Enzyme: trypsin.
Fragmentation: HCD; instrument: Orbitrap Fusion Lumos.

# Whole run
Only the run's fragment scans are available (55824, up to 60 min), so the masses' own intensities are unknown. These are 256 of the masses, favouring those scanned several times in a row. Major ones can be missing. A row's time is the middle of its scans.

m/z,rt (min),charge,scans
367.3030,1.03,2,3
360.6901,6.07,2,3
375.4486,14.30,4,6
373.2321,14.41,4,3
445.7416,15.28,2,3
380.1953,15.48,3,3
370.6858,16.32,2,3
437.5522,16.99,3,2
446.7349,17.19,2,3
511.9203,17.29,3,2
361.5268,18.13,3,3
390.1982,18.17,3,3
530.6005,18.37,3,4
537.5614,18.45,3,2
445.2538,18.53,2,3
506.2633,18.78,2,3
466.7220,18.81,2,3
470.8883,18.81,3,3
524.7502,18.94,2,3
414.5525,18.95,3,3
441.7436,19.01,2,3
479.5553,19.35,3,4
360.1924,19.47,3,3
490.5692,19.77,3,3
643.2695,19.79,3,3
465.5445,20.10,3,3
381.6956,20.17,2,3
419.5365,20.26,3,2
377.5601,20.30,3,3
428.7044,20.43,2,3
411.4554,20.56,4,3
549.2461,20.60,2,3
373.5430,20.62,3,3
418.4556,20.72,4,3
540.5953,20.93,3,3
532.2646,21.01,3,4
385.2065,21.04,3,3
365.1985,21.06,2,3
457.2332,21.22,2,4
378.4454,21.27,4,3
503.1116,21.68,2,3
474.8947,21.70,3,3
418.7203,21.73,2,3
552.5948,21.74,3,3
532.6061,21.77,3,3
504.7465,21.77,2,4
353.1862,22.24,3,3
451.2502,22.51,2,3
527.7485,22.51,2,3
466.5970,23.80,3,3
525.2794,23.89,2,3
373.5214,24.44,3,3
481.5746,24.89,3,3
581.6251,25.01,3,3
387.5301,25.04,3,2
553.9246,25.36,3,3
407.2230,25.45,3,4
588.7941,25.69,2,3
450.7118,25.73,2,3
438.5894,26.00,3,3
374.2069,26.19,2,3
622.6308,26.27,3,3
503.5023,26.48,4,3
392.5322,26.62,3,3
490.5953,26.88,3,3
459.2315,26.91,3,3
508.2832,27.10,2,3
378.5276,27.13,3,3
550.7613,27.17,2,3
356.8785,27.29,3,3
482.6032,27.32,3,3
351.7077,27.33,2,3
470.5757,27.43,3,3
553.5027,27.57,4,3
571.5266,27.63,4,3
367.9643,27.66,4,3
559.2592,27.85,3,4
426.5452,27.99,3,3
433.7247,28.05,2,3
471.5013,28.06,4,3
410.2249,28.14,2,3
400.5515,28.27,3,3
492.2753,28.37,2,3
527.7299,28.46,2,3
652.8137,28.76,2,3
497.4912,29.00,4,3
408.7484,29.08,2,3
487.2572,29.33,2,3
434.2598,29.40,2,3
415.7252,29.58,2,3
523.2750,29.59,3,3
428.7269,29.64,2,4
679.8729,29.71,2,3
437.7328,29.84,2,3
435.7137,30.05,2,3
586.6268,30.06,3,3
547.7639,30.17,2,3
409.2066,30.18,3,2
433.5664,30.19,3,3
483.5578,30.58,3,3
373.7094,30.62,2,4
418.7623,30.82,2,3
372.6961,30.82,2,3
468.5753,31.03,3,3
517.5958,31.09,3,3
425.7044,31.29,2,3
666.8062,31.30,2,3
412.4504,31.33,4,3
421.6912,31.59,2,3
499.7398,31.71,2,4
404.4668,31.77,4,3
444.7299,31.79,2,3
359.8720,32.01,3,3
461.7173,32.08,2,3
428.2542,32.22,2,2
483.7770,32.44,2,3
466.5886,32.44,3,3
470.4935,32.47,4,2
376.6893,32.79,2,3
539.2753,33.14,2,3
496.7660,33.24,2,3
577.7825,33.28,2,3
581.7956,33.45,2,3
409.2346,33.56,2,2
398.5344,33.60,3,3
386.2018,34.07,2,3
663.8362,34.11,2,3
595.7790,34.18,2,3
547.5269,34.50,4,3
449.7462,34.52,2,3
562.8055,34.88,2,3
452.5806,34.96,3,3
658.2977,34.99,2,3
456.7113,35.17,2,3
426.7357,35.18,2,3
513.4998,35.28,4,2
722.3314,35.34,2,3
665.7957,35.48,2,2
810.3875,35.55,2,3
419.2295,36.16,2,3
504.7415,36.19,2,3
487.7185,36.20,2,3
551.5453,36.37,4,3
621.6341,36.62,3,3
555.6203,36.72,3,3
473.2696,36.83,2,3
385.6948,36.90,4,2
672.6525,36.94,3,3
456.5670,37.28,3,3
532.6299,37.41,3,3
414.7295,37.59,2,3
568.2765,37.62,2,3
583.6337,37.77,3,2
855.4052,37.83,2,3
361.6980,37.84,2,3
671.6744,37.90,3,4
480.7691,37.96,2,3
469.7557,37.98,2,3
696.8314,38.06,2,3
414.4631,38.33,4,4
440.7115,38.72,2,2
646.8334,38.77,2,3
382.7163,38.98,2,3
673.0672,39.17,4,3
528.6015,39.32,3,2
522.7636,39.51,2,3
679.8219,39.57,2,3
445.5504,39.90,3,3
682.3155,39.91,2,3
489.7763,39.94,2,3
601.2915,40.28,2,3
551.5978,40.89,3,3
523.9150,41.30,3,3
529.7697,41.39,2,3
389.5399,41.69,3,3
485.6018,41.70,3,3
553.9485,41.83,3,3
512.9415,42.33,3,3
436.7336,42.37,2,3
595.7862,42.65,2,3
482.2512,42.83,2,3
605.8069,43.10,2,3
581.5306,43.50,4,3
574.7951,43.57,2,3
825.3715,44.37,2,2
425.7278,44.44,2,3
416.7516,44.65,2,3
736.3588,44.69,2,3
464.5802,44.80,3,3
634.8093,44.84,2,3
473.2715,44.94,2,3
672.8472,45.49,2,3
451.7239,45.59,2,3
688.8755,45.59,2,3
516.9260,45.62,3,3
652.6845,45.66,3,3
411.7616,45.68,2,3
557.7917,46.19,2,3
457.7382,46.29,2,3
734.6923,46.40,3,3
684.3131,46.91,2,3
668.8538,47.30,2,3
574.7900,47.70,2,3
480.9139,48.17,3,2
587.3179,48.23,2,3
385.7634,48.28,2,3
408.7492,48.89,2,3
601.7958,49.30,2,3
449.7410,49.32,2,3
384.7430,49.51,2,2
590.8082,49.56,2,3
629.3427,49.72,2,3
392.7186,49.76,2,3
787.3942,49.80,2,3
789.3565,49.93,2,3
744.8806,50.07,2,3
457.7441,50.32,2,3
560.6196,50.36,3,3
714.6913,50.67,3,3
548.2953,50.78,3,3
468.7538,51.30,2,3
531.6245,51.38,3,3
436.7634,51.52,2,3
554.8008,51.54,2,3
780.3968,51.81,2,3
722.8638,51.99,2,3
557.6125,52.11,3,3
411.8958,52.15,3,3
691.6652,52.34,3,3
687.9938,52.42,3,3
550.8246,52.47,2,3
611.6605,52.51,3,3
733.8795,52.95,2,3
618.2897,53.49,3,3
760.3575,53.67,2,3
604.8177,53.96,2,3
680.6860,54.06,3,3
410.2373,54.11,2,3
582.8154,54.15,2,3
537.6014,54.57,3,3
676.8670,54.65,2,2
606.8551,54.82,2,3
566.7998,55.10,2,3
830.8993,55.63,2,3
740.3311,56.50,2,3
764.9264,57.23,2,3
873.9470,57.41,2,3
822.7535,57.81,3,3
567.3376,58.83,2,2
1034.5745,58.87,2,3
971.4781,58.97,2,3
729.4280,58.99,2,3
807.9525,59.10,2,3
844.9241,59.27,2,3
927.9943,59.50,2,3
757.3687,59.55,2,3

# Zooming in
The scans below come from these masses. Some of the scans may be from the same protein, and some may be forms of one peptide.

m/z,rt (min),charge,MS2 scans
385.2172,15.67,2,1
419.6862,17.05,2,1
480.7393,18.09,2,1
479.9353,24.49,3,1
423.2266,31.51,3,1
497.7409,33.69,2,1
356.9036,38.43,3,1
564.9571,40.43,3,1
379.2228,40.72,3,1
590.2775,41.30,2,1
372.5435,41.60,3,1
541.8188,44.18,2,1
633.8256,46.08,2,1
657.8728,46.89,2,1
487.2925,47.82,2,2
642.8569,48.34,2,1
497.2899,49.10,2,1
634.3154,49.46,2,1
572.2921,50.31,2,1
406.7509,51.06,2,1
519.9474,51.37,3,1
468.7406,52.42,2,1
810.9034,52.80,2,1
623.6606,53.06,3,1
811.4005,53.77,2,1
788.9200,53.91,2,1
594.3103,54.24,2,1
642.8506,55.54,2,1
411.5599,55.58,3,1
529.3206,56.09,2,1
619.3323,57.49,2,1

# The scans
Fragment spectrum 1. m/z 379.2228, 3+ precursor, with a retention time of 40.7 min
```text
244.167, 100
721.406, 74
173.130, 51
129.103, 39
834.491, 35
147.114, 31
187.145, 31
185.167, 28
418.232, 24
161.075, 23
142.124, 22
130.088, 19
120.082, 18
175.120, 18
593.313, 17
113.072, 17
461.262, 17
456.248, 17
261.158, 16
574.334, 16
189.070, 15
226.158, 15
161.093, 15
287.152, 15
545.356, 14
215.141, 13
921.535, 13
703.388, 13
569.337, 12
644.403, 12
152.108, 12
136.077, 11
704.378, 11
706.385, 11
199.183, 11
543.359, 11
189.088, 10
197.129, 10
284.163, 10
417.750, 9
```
Top candidate: LTSLFRPSSK 0.99
Fragment ions: y6 = 721.406, y1-H2O = 129.103, y7 = 834.491, y1 = 147.114, a2 = 187.145, y4 = 418.232, y1-NH3 = 130.088, imm(F) = 120.082, y8^2 = 461.262, y5 = 574.334, y3^2 = 161.093, b2 = 215.141, y8 = 921.535, y6-H2O = 703.388, y6-NH3 = 704.378, internal TS = 189.088, b2-H2O = 197.129, b3-H2O = 284.163, y7^2 = 417.750

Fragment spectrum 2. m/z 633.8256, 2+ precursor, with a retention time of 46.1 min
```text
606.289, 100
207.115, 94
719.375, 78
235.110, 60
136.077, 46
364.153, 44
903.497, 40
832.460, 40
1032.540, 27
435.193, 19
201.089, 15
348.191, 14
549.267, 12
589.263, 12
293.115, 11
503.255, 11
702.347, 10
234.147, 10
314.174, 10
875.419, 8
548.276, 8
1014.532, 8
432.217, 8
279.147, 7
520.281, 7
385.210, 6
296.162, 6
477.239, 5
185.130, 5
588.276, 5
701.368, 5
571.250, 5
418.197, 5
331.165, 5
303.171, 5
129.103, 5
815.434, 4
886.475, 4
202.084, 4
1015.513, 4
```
Top candidate: AYEALLGNSNSK 0.99
Fragment ions: y6 = 606.289, a2 = 207.115, y7 = 719.375, b2 = 235.110, imm(Y) = 136.077, b3 = 364.153, y9 = 903.497, y8 = 832.460, y10 = 1032.540, b4 = 435.193, internal EA = 201.089, y3 = 348.191, y5 = 549.267, y6-NH3 = 589.263, internal YE = 293.115, y7-NH3 = 702.347, y2 = 234.147, internal EAL = 314.174, b5 = 548.276, y10-H2O = 1014.532, a5 = 520.281, internal EAL-H2O = 296.162, internal YEAL = 477.239, internal AL = 185.130, y6-H2O = 588.276, y7-H2O = 701.368, y4-NH3 = 418.197, y3-NH3 = 331.165, y1-H2O = 129.103, y8-NH3 = 815.434, y9-NH3 = 886.475, internal NS = 202.084, y10-NH3 = 1015.513

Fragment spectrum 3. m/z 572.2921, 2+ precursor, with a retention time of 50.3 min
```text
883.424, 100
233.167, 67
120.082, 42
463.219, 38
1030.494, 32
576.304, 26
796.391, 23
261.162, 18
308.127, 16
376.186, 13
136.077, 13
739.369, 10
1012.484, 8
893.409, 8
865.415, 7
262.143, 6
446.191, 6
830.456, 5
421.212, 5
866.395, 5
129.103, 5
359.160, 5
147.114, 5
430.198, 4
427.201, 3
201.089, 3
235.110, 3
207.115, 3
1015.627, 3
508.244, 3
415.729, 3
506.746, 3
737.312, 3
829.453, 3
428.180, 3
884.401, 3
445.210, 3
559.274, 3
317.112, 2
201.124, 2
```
Top candidate: IFSGYLSNDK 0.99
Fragment ions: y8 = 883.424, a2 = 233.167, imm(F) = 120.082, y4 = 463.219, y9 = 1030.494, y5 = 576.304, y7 = 796.391, b2 = 261.162, internal SGY = 308.127, y3 = 376.186, imm(Y) = 136.077, y6 = 739.369, y9-H2O = 1012.484, b8-NH3 = 865.415, y2 = 262.143, y4-NH3 = 446.191, internal SGYL = 421.212, y8-NH3 = 866.395, y1-H2O = 129.103, y3-NH3 = 359.160, y1 = 147.114, internal LSND = 430.198, internal FS = 235.110, internal FS-CO = 207.115, y9-H2O^2 = 506.746, y4-H2O = 445.210, y5-NH3 = 559.274, internal SND = 317.112, internal LS = 201.124

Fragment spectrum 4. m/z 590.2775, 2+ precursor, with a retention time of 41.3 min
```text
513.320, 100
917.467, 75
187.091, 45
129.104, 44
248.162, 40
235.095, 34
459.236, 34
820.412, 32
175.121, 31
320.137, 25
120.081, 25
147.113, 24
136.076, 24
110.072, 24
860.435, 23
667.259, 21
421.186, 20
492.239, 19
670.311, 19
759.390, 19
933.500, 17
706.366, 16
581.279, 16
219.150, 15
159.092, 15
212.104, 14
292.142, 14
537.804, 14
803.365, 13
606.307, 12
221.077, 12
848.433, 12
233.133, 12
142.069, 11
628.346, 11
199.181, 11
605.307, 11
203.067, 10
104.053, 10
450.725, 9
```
Top candidate: MMPNTIEDTK 0.99
Fragment ions: y8 = 917.467, y1-H2O = 129.104, y2 = 248.162, a2 = 235.095, y8^2 = 459.236, y7 = 820.412, y1 = 147.113, y4 = 492.239, b6-H2O = 670.311, y6 = 706.366, p-H2O^2 = 581.279, imm(M) = 104.053, y8-NH3^2 = 450.725

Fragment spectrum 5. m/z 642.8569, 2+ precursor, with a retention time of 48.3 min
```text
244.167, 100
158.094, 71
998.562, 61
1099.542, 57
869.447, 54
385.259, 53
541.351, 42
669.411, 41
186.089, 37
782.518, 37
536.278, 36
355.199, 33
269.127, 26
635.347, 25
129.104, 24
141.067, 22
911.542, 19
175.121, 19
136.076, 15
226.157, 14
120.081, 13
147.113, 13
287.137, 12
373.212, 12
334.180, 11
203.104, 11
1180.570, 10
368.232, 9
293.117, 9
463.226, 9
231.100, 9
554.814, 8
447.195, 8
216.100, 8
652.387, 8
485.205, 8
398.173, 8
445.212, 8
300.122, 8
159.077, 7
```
Top candidate: ASQSEIQGVPLR 0.99
Fragment ions: y1-NH3 = 158.094, y9 = 998.562, y3 = 385.259, y5 = 541.351, y6 = 669.411, internal QG = 186.089, b3-H2O = 269.127, b2-H2O = 141.067, y8 = 911.542, y1 = 175.121, b3 = 287.137, y3-NH3 = 368.232, y10-H2O^2 = 554.814, internal SQ = 216.100, y6-NH3 = 652.387, b5-H2O = 485.205, b2 = 159.077

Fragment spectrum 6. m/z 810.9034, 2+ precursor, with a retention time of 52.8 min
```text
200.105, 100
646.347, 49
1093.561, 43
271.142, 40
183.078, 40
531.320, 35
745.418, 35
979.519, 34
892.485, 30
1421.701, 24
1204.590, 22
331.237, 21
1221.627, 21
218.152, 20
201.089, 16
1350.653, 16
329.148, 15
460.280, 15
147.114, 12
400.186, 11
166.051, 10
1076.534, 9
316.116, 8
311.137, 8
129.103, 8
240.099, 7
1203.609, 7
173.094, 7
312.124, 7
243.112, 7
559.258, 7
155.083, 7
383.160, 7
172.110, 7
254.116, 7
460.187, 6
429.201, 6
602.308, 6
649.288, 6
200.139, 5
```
Top candidate: AQAEQNSFVDAELAK 0.99
Fragment ions: b2 = 200.105, y6 = 646.347, y10 = 1093.561, b3 = 271.142, b2-NH3 = 183.078, y5 = 531.320, y7 = 745.418, y9 = 979.519, y8 = 892.485, y13 = 1421.701, y11-NH3 = 1204.590, y3 = 331.237, y11 = 1221.627, y2 = 218.152, internal AE = 201.089, y12 = 1350.653, internal QAE = 329.148, y4 = 460.280, y1 = 147.114, b4 = 400.186, y10-NH3 = 1076.534, internal DAE = 316.116, internal QAE-H2O = 311.137, y1-H2O = 129.103, y11-H2O = 1203.609, internal AE-CO = 173.094, internal QN = 243.112, b4-NH3 = 383.160, a2 = 172.110, b3-NH3 = 254.116, internal DAEL = 429.201, y11-H2O^2 = 602.308, y2-H2O = 200.139

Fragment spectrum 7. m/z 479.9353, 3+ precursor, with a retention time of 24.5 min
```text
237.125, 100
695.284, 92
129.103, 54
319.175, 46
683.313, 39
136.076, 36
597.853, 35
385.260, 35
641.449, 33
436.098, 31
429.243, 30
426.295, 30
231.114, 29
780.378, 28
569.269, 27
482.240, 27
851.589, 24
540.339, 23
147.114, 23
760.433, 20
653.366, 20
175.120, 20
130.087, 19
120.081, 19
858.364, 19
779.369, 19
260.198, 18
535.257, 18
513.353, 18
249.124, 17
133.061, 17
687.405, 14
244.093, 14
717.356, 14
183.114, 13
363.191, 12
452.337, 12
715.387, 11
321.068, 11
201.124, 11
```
Top candidate: DQDNNPIKKPLR 0.99
Fragment ions: y10^2 = 597.853, y3 = 385.260, y5 = 641.449, y7^2 = 426.295, y7 = 851.589, y9^2 = 540.339, y11-NH3^2 = 653.366, y1 = 175.120, y4 = 513.353, b2 = 244.093
Looks chimeric with: EFNSYGSR [z=2] - y3 = 319.175, y4 = 482.240, y5 = 569.269, y6 = 683.313

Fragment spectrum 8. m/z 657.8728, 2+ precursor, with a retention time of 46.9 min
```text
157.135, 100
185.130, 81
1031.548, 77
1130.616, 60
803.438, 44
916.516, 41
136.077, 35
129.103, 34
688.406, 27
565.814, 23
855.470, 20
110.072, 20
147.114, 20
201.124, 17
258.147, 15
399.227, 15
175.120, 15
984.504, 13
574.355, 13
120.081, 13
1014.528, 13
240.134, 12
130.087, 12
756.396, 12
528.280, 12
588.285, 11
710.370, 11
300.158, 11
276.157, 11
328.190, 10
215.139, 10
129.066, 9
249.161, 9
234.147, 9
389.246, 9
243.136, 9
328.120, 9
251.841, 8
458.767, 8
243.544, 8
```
Top candidate: AIVDLDNGKIEK 0.99
Fragment ions: a2 = 157.135, b2 = 185.130, y9 = 1031.548, y10 = 1130.616, y7 = 803.438, y8 = 916.516, y1-H2O = 129.103, y6 = 688.406, y10^2 = 565.814, y1 = 147.114, y2-H2O = 258.147, b4 = 399.227, y5 = 574.355, y9-NH3 = 1014.528, y1-NH3 = 130.087, y2 = 276.157, internal IVD = 328.190, y3 = 389.246, internal IE = 243.136, y8^2 = 458.767

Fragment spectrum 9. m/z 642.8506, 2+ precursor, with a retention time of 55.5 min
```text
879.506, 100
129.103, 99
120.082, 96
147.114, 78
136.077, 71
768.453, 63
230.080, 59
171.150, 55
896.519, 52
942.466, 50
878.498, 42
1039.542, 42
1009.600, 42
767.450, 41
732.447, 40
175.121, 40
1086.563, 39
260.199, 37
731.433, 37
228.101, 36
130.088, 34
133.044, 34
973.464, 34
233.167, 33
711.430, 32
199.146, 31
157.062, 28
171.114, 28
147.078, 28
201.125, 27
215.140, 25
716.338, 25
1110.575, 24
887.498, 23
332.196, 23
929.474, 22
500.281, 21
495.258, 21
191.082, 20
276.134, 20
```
Top candidate: VVIDSLYYNAK 0.99
Fragment ions: y1-H2O = 129.103, y1 = 147.114, imm(Y) = 136.077, a2 = 171.150, y9 = 1086.563, y1-NH3 = 130.088, y8 = 973.464, b2 = 199.146, y2-NH3 = 201.125, y3 = 332.196, y4 = 495.258

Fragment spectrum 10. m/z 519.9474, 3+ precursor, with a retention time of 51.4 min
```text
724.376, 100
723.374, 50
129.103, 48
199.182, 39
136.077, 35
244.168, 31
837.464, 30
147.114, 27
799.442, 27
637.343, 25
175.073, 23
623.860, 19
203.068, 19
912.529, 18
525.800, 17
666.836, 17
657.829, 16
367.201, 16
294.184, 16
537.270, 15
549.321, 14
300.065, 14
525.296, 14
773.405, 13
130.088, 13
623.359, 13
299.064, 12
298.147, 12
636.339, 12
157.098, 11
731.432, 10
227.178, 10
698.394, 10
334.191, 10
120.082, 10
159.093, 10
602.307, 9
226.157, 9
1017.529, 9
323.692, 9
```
Top candidate: IIEWN[+0.9840]KEAVETPK 0.65 or LLEEIC[+57.0215]NLGRDPK selected as M+1 0.15
More than one sequence is compatible with the scan.
Fragment ions, assuming the first: y1-H2O = 129.103, a2 = 199.182, y2 = 244.168, y1 = 147.114, b11^2 = 657.829, y7 = 773.405, y1-NH3 = 130.088, b2 = 227.178, imm(W) = 159.093, y2-H2O = 226.157

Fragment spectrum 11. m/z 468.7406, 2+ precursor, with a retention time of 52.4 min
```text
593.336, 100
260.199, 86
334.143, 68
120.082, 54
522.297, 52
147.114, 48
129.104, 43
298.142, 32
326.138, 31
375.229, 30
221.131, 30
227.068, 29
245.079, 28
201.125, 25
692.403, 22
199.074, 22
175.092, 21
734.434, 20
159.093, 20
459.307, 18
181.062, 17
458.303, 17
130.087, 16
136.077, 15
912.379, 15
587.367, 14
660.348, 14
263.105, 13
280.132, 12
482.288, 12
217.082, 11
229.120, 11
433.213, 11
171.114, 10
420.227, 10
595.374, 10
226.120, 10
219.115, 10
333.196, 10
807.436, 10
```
Top candidate: EDVAFDIK 0.99
Fragment ions: y5 = 593.336, y2 = 260.199, internal AFD = 334.143, imm(F) = 120.082, y4 = 522.297, y1 = 147.114, y1-H2O = 129.104, b3-H2O = 326.138, y3 = 375.229, b2-H2O = 227.068, b2 = 245.079, internal DI-CO = 201.125, y6 = 692.403, y1-NH3 = 130.087, internal FD = 263.105, a2 = 217.082, internal DI = 229.120, internal DVAF = 433.213, internal VA = 171.114, internal AF = 219.115, y7 = 807.436

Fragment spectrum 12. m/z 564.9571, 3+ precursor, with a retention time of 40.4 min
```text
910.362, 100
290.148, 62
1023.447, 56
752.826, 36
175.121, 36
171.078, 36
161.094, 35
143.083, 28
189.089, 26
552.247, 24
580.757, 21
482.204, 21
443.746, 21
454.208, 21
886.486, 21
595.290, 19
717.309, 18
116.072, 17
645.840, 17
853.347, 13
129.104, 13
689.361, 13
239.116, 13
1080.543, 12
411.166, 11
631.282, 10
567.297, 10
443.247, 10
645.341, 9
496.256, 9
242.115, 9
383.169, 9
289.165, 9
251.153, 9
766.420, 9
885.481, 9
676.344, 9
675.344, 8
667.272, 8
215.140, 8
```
Top candidate: NSQAIVDAQNDYVKK 0.60
Fragment ions: y1-H2O = 129.104, y9 = 1080.543, b5-H2O = 496.256, b4-H2O = 383.169, y6 = 766.420

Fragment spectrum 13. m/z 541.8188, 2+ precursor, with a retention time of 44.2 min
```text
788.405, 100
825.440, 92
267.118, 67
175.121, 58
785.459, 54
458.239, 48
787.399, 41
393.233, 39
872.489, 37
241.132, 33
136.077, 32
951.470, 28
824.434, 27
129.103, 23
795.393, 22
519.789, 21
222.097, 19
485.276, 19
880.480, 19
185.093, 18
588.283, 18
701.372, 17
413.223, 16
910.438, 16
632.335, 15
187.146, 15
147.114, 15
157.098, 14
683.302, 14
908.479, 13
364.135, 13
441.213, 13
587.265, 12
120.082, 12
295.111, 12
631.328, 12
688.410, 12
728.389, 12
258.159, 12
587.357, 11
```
Top candidate: IPSPTGGVINK 0.99
Fragment ions: y8 = 785.459, y8^2 = 393.233, y9 = 872.489, y1-H2O = 129.103, y10^2 = 485.276, y1 = 147.114, y7 = 688.410, y6 = 587.357

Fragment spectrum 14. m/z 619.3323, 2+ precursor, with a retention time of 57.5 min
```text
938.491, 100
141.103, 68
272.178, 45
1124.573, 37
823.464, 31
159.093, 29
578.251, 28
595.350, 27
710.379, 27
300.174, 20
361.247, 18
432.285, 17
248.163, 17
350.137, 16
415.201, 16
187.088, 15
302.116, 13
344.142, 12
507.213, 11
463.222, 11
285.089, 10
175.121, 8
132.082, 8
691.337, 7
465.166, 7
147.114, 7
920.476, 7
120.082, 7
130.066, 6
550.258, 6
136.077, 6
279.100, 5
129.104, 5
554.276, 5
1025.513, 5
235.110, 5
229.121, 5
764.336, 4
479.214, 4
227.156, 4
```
Top candidate: IWDIDYALTK 0.99
Fragment ions: y8 = 938.491, a2 = 272.178, y9 = 1124.573, y7 = 823.464, imm(W) = 159.093, y5 = 595.350, y6 = 710.379, b2 = 300.174, y3 = 361.247, y4 = 432.285, y2 = 248.163, internal DYA = 350.137, b3 = 415.201, internal WD = 302.116, internal DIDY = 507.213, internal IDYA = 463.222, y1 = 147.114, y8-H2O = 920.476, imm(Y) = 136.077, internal DY = 279.100, y1-H2O = 129.104, y9-NH3^2 = 554.276, internal YA = 235.110, internal DI = 229.121

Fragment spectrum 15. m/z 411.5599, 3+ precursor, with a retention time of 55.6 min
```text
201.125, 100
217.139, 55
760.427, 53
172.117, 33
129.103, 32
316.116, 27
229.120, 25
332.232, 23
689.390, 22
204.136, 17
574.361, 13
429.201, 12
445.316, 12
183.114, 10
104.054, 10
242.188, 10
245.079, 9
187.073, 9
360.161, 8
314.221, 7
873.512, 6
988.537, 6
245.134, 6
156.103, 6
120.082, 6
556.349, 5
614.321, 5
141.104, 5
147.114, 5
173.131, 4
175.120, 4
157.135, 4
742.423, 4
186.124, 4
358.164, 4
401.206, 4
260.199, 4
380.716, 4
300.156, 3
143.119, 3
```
Top candidate: MLDIADELKGK 0.99
Fragment ions: internal LD-CO = 201.125, a2 = 217.139, y7 = 760.427, y1-H2O = 129.103, internal ADE = 316.116, internal LD = 229.120, y3 = 332.232, y6 = 689.390, y2 = 204.136, y5 = 574.361, internal IADE = 429.201, y4 = 445.316, imm(M) = 104.054, internal LK = 242.188, internal DE = 245.079, internal AD = 187.073, b3 = 360.161, y3-H2O = 314.221, y8 = 873.512, y9 = 988.537, b2 = 245.134, y5-H2O = 556.349, y1 = 147.114, y2-H2O = 186.124, internal DEL = 358.164, y7^2 = 380.716, internal DIA = 300.156

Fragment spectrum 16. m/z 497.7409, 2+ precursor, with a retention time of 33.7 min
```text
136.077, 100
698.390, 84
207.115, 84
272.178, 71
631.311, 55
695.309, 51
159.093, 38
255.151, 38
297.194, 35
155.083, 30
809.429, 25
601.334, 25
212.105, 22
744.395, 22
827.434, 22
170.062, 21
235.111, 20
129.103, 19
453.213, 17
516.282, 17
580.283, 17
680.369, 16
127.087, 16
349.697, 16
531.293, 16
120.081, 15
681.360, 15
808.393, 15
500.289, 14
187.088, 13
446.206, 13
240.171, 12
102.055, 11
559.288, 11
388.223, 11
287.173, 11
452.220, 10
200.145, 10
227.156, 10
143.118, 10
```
Top candidate: WIDGATM[+15.9949]GK 0.99
Fragment ions: a2 = 272.178, y7 = 695.309, imm(W) = 159.093, y1-H2O = 129.103, y6 = 580.283, y8 = 808.393, y3-CH4SO = 287.173, y4 = 452.220

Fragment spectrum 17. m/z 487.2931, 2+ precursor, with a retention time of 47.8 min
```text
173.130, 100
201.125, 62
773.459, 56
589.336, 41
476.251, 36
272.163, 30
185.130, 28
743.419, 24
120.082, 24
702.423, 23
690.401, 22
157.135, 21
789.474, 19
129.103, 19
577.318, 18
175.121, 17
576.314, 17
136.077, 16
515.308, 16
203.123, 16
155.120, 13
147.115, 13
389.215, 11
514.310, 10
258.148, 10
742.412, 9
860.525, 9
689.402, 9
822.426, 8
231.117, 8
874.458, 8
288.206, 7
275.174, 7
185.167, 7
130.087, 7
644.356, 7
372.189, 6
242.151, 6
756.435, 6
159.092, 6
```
Top candidate: SLALLSNQK 0.99
Fragment ions: a2 = 173.130, b2 = 201.125, y7 = 773.459, y5 = 589.336, y4 = 476.251, b3 = 272.163, internal LA = 185.130, y6 = 702.423, internal LA-CO = 157.135, y1-H2O = 129.103, y1 = 147.115, y3 = 389.215, y2-NH3 = 258.148, y2 = 275.174, y1-NH3 = 130.087, y3-NH3 = 372.189, y7-NH3 = 756.435

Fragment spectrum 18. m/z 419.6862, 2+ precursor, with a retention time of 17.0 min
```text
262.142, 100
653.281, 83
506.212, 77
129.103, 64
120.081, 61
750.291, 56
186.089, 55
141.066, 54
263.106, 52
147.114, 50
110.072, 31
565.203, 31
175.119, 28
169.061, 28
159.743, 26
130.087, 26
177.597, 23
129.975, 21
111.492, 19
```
Top candidate: ANFDEDK 0.98
Fragment ions: y2 = 262.142, y5 = 653.281, y4 = 506.212, y1-H2O = 129.103, imm(F) = 120.081, y6-NH3 = 750.291, b2 = 186.089, internal FD = 263.106, y1 = 147.114, b2-NH3 = 169.061, y1-NH3 = 130.087

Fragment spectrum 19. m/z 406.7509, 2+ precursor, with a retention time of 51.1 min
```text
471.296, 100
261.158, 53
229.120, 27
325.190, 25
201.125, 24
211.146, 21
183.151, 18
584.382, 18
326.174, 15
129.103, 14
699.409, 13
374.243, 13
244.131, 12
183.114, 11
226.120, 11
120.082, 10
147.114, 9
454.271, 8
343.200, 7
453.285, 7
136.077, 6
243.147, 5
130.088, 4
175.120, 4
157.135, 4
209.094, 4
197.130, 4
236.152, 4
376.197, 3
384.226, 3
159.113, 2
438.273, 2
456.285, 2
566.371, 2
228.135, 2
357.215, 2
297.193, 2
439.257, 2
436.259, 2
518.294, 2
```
Top candidate: IDIPLNK 0.99
Fragment ions: y4 = 471.296, y2 = 261.158, b2 = 229.120, internal PLN = 325.190, a2 = 201.125, internal IP = 211.146, internal IP-CO = 183.151, y5 = 584.382, internal DIP = 326.174, y1-H2O = 129.103, y6 = 699.409, y3 = 374.243, y2-NH3 = 244.131, y1 = 147.114, y4-NH3 = 454.271, y4-H2O = 453.285, y2-H2O = 243.147, y1-NH3 = 130.088, y4^2 = 236.152, internal IPLN = 438.273, internal LN = 228.135, y3-NH3 = 357.215, b4 = 439.257

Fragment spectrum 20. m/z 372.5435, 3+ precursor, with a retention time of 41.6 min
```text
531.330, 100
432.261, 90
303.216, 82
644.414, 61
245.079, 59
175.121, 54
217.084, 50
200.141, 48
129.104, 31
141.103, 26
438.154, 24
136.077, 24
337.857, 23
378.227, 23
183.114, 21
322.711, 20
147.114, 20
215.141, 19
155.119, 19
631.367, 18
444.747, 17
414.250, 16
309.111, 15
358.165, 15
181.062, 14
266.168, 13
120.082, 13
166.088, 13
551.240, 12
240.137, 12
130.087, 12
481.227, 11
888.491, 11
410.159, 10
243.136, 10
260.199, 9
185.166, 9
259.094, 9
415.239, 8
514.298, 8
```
Top candidate: NIDELVEKR 0.99
Fragment ions: y4 = 531.330, y3 = 432.261, y2 = 303.216, y5 = 644.414, internal DE = 245.079, y1 = 175.121, internal DE-CO = 217.084, a2 = 200.141, y6-H2O^2 = 378.227, y5^2 = 322.711, internal EL-CO = 215.141, y7^2 = 444.747, y3-H2O = 414.250, internal IDE = 358.165, y4^2 = 266.168, y7 = 888.491, internal EL = 243.136, y4-NH3 = 514.298

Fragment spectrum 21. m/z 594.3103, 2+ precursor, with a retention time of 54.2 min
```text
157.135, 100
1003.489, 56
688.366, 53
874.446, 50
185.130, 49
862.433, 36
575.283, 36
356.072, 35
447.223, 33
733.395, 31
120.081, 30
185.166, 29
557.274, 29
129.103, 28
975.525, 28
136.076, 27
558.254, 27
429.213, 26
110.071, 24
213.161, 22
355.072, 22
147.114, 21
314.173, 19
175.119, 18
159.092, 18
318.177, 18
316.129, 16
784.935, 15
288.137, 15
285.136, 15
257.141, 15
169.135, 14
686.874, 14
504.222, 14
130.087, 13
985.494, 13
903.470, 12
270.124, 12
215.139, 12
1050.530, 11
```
Top candidate: AIEWLQENGK 0.99
Fragment ions: a2 = 157.135, y8 = 1003.489, y6 = 688.366, y7 = 874.446, b2 = 185.130, y5 = 575.283, y4 = 447.223, y5-H2O = 557.274, y1-H2O = 129.103, y5-NH3 = 558.254, y4-H2O = 429.213, y1 = 147.114, b3 = 314.173, imm(W) = 159.092, y3 = 318.177, internal EW = 316.129, internal EW-CO = 288.137, y1-NH3 = 130.087

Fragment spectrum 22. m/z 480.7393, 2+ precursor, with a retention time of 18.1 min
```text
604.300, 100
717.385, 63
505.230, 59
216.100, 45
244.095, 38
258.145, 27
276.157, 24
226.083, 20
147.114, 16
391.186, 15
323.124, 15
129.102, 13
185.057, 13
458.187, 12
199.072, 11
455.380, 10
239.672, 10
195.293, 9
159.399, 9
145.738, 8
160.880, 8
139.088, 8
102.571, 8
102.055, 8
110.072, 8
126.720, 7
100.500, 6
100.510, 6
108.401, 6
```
Top candidate: NEIVNDEK 0.99
Fragment ions: y5 = 604.300, y6 = 717.385, y4 = 505.230, a2 = 216.100, b2 = 244.095, y2-H2O = 258.145, y2 = 276.157, b2-H2O = 226.083, y1 = 147.114, y3 = 391.186, y1-H2O = 129.102, imm(E) = 102.055

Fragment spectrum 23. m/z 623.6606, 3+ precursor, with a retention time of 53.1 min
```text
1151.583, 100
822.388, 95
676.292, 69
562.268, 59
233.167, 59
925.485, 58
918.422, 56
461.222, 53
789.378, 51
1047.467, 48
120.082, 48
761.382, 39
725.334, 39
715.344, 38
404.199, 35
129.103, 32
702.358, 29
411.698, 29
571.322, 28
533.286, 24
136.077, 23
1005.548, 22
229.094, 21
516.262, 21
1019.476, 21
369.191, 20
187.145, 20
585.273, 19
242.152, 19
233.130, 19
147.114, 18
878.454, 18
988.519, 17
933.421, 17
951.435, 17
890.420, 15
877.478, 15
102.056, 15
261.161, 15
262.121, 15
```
Top candidate: IFNNTKPEPLGFNSYK 0.90
Fragment ions: y10 = 1151.583, a2 = 233.167, y8 = 925.485, imm(F) = 120.082, y6 = 715.344, y1-H2O = 129.103, imm(Y) = 136.077, y1 = 147.114, y15^2 = 878.454, imm(E) = 102.056, b2 = 261.161

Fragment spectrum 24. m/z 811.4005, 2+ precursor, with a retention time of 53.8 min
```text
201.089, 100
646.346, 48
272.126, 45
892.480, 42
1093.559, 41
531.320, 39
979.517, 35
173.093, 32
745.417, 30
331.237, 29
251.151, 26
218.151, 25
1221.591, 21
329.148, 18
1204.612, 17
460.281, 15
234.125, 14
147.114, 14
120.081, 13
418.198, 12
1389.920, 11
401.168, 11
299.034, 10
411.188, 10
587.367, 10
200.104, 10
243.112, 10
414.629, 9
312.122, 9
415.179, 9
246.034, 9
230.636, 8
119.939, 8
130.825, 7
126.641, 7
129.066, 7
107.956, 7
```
Relative to scan 6, the neutral mass is about 0.99 Da heavier. The peaks in common include scan 6's y3, y4, y5, y6, y7, y8, y9 and y10.
Top candidate: AQ[+0.9840]AEQNSFVDAELAK 0.98
Fragment ions: b2 = 201.089, y6 = 646.346, b3 = 272.126, y8 = 892.480, y10 = 1093.559, y5 = 531.320, y9 = 979.517, a2 = 173.093, y7 = 745.417, y3 = 331.237, y2 = 218.151, internal AEQ = 329.148, y4 = 460.281, y1 = 147.114, imm(F) = 120.081, b4 = 401.168, internal QN = 243.112

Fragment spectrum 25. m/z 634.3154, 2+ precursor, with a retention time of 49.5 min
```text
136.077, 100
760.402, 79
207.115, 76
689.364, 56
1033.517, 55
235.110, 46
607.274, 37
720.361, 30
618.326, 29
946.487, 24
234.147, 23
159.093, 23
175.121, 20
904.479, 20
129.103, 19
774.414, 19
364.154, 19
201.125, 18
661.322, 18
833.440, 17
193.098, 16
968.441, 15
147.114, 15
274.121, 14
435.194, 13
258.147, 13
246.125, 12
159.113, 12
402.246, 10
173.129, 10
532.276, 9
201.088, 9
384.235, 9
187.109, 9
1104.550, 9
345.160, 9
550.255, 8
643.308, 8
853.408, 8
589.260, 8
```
Top candidate: AYEALLGNSN[+0.9840]SK 0.50 or AYEALLGN[+0.9840]SNSK 0.50
These differ only in where the modification sits.
Fragment ions, assuming the first: imm(Y) = 136.077, a2 = 207.115, y10 = 1033.517, b2 = 235.110, y6 = 607.274, y7 = 720.361, y2 = 234.147, y9 = 904.479, y1-H2O = 129.103, b3 = 364.154, y8 = 833.440, y1 = 147.114, b4 = 435.194, internal EA = 201.088, y5 = 550.255, y6-H2O = 589.260

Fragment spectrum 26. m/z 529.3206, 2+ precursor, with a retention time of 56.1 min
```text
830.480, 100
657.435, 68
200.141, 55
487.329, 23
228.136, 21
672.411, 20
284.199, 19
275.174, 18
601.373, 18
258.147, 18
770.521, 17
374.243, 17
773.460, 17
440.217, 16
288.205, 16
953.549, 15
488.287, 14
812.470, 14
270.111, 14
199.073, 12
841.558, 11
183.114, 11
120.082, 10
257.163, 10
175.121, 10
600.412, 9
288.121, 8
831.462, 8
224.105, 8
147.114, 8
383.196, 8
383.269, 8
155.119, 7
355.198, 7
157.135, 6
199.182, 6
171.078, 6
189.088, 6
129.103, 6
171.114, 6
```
Top candidate: ESALGILVQK 0.99
Fragment ions: y6 = 657.435, y4 = 487.329, internal LGI = 284.199, y2 = 275.174, y2-NH3 = 258.147, y7 = 770.521, y3 = 374.243, b5-H2O = 440.217, b3-H2O = 270.111, b2-H2O = 199.073, y8 = 841.558, y2-H2O = 257.163, y5 = 600.412, b3 = 288.121, y1 = 147.114, b4-H2O = 383.196, internal GILV = 383.269, a2 = 189.088, y1-H2O = 129.103

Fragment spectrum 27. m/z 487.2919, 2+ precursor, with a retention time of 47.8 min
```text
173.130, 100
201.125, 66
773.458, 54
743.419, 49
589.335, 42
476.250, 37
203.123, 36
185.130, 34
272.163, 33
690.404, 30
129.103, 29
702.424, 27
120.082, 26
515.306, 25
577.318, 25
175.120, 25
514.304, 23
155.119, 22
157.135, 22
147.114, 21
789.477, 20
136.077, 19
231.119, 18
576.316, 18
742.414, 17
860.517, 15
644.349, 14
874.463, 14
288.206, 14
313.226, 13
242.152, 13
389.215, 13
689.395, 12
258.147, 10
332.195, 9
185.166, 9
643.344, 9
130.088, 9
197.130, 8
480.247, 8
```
Same precursor as scan 17 and at about the same time. Shared peaks include that scan's b2, b3, y1, y3, y4, y5, y6 and y7.
Top candidate: SLALLSNQK 0.99
Fragment ions: a2 = 173.130, b2 = 201.125, y7 = 773.458, y5 = 589.335, y4 = 476.250, internal LA = 185.130, b3 = 272.163, y1-H2O = 129.103, y6 = 702.424, internal LA-CO = 157.135, y1 = 147.114, y3 = 389.215, y2-NH3 = 258.147, y1-NH3 = 130.088

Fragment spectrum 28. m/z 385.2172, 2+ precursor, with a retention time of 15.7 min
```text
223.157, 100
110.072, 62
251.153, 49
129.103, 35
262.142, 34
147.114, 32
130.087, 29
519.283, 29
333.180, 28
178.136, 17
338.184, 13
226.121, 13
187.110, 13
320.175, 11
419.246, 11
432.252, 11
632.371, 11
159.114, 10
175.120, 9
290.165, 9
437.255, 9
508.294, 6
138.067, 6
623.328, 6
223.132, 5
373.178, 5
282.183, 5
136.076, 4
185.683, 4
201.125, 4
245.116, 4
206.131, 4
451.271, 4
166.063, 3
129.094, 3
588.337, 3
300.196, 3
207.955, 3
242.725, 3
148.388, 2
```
Top candidate: HISVADK 0.99
Fragment ions: a2 = 223.157, imm(H) = 110.072, b2 = 251.153, y1-H2O = 129.103, y2 = 262.142, y1 = 147.114, y1-NH3 = 130.087, y5 = 519.283, y3 = 333.180, b3 = 338.184, internal SV = 187.110, b3-H2O = 320.175, b4-H2O = 419.246, y4 = 432.252, y6 = 632.371, internal SV-CO = 159.114, b4 = 437.255, b5 = 508.294, internal SVAD = 373.178, internal ISV-H2O = 282.183, internal IS = 201.125, y2-NH3 = 245.116, internal ISV = 300.196

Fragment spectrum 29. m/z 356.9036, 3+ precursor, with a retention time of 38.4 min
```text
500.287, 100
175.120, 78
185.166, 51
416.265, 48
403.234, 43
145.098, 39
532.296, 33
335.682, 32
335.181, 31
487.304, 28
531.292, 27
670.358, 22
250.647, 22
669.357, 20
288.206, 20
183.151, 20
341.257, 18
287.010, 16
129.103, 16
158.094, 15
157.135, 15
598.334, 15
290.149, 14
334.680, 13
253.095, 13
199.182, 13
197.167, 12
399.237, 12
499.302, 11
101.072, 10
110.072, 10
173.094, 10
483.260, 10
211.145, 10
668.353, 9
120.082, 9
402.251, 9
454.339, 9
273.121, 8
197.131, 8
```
Top candidate: KVILQAQIR 0.99
Fragment ions: y1 = 175.120, y3 = 416.265, y4 = 487.304, y2 = 288.206, b3 = 341.257, y1-NH3 = 158.094, y5-NH3 = 598.334, y3-NH3 = 399.237, imm(Q) = 101.072, b2-NH3 = 211.145, b4 = 454.339

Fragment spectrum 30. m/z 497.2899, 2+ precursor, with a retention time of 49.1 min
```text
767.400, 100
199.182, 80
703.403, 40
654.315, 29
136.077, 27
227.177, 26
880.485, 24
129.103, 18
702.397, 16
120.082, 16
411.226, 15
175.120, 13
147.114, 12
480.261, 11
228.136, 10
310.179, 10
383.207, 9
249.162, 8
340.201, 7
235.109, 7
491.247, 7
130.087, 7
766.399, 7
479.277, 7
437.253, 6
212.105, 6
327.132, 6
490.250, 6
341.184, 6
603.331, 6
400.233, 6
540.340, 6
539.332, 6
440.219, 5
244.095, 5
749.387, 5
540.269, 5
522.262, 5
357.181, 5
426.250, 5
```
Top candidate: LLLNETYK 0.99
Fragment ions: y6 = 767.400, a2 = 199.182, y5 = 654.315, imm(Y) = 136.077, b2 = 227.177, y7 = 880.485, y1-H2O = 129.103, y3 = 411.226, y1 = 147.114, internal LN = 228.136, y2 = 310.179, y1-NH3 = 130.087, internal NE = 244.095, y6-H2O = 749.387, y4 = 540.269, y4-H2O = 522.262, internal LNE = 357.181

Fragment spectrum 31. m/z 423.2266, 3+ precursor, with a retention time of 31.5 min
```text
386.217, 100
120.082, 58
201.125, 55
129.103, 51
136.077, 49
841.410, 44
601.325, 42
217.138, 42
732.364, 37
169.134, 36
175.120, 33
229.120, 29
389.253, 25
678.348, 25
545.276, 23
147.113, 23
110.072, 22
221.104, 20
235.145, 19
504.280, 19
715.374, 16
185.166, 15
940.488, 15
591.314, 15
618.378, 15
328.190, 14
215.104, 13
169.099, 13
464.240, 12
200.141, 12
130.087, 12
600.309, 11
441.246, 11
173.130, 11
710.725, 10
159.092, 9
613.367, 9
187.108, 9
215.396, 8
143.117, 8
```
Top candidate: VDIVYSSN[+0.9840]NKK 0.95
Fragment ions: y1-H2O = 129.103, imm(Y) = 136.077, y7 = 841.410, y3 = 389.253, y6 = 678.348, y1 = 147.113, y4 = 504.280, y8 = 940.488, y5 = 591.314, b3 = 328.190, b2 = 215.104, y1-NH3 = 130.087, a2 = 187.108

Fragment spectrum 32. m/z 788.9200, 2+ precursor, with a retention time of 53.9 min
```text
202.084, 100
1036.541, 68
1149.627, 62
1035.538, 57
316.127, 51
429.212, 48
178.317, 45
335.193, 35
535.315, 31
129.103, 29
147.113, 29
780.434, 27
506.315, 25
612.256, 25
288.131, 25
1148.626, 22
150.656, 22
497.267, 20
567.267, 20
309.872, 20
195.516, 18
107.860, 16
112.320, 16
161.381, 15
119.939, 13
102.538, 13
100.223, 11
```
Top candidate: NSNIIGGSADLTVSTK 0.90
Fragment ions: b2 = 202.084, y11 isotope = 1036.541, y11 = 1035.538, b3 = 316.127, b4 = 429.212, y3 = 335.193, y5 = 535.315, y1-H2O = 129.103, y1 = 147.113, a3 = 288.131, y12 = 1148.626

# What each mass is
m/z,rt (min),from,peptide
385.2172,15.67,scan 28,HISVADK
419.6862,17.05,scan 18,ANFDEDK
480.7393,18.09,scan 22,NEIVNDEK
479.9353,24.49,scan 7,DQDNNPIKKPLR
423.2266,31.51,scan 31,VDIVYSSN[+0.9840]NKK
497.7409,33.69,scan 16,WIDGATM[+15.9949]GK
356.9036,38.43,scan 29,KVILQAQIR
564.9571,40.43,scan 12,NSQAIVDAQNDYVKK (uncertain)
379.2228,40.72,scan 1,LTSLFRPSSK
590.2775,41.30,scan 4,MMPNTIEDTK
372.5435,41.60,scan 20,NIDELVEKR
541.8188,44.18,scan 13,IPSPTGGVINK
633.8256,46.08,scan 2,AYEALLGNSNSK
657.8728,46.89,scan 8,AIVDLDNGKIEK
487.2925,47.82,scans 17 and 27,SLALLSNQK
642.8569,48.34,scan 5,ASQSEIQGVPLR
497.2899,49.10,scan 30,LLLNETYK
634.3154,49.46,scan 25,AYEALLGNSN[+0.9840]SK (site uncertain)
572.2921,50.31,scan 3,IFSGYLSNDK
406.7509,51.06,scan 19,IDIPLNK
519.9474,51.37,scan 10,IIEWN[+0.9840]KEAVETPK (uncertain)
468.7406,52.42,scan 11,EDVAFDIK
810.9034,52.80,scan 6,AQAEQNSFVDAELAK
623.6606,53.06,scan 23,IFNNTKPEPLGFNSYK
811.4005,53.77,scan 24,AQ[+0.9840]AEQNSFVDAELAK
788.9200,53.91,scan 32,NSNIIGGSADLTVSTK
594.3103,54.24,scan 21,AIEWLQENGK
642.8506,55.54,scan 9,VVIDSLYYNAK
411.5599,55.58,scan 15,MLDIADELKGK
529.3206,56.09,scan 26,ESALGILVQK
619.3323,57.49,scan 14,IWDIDYALTK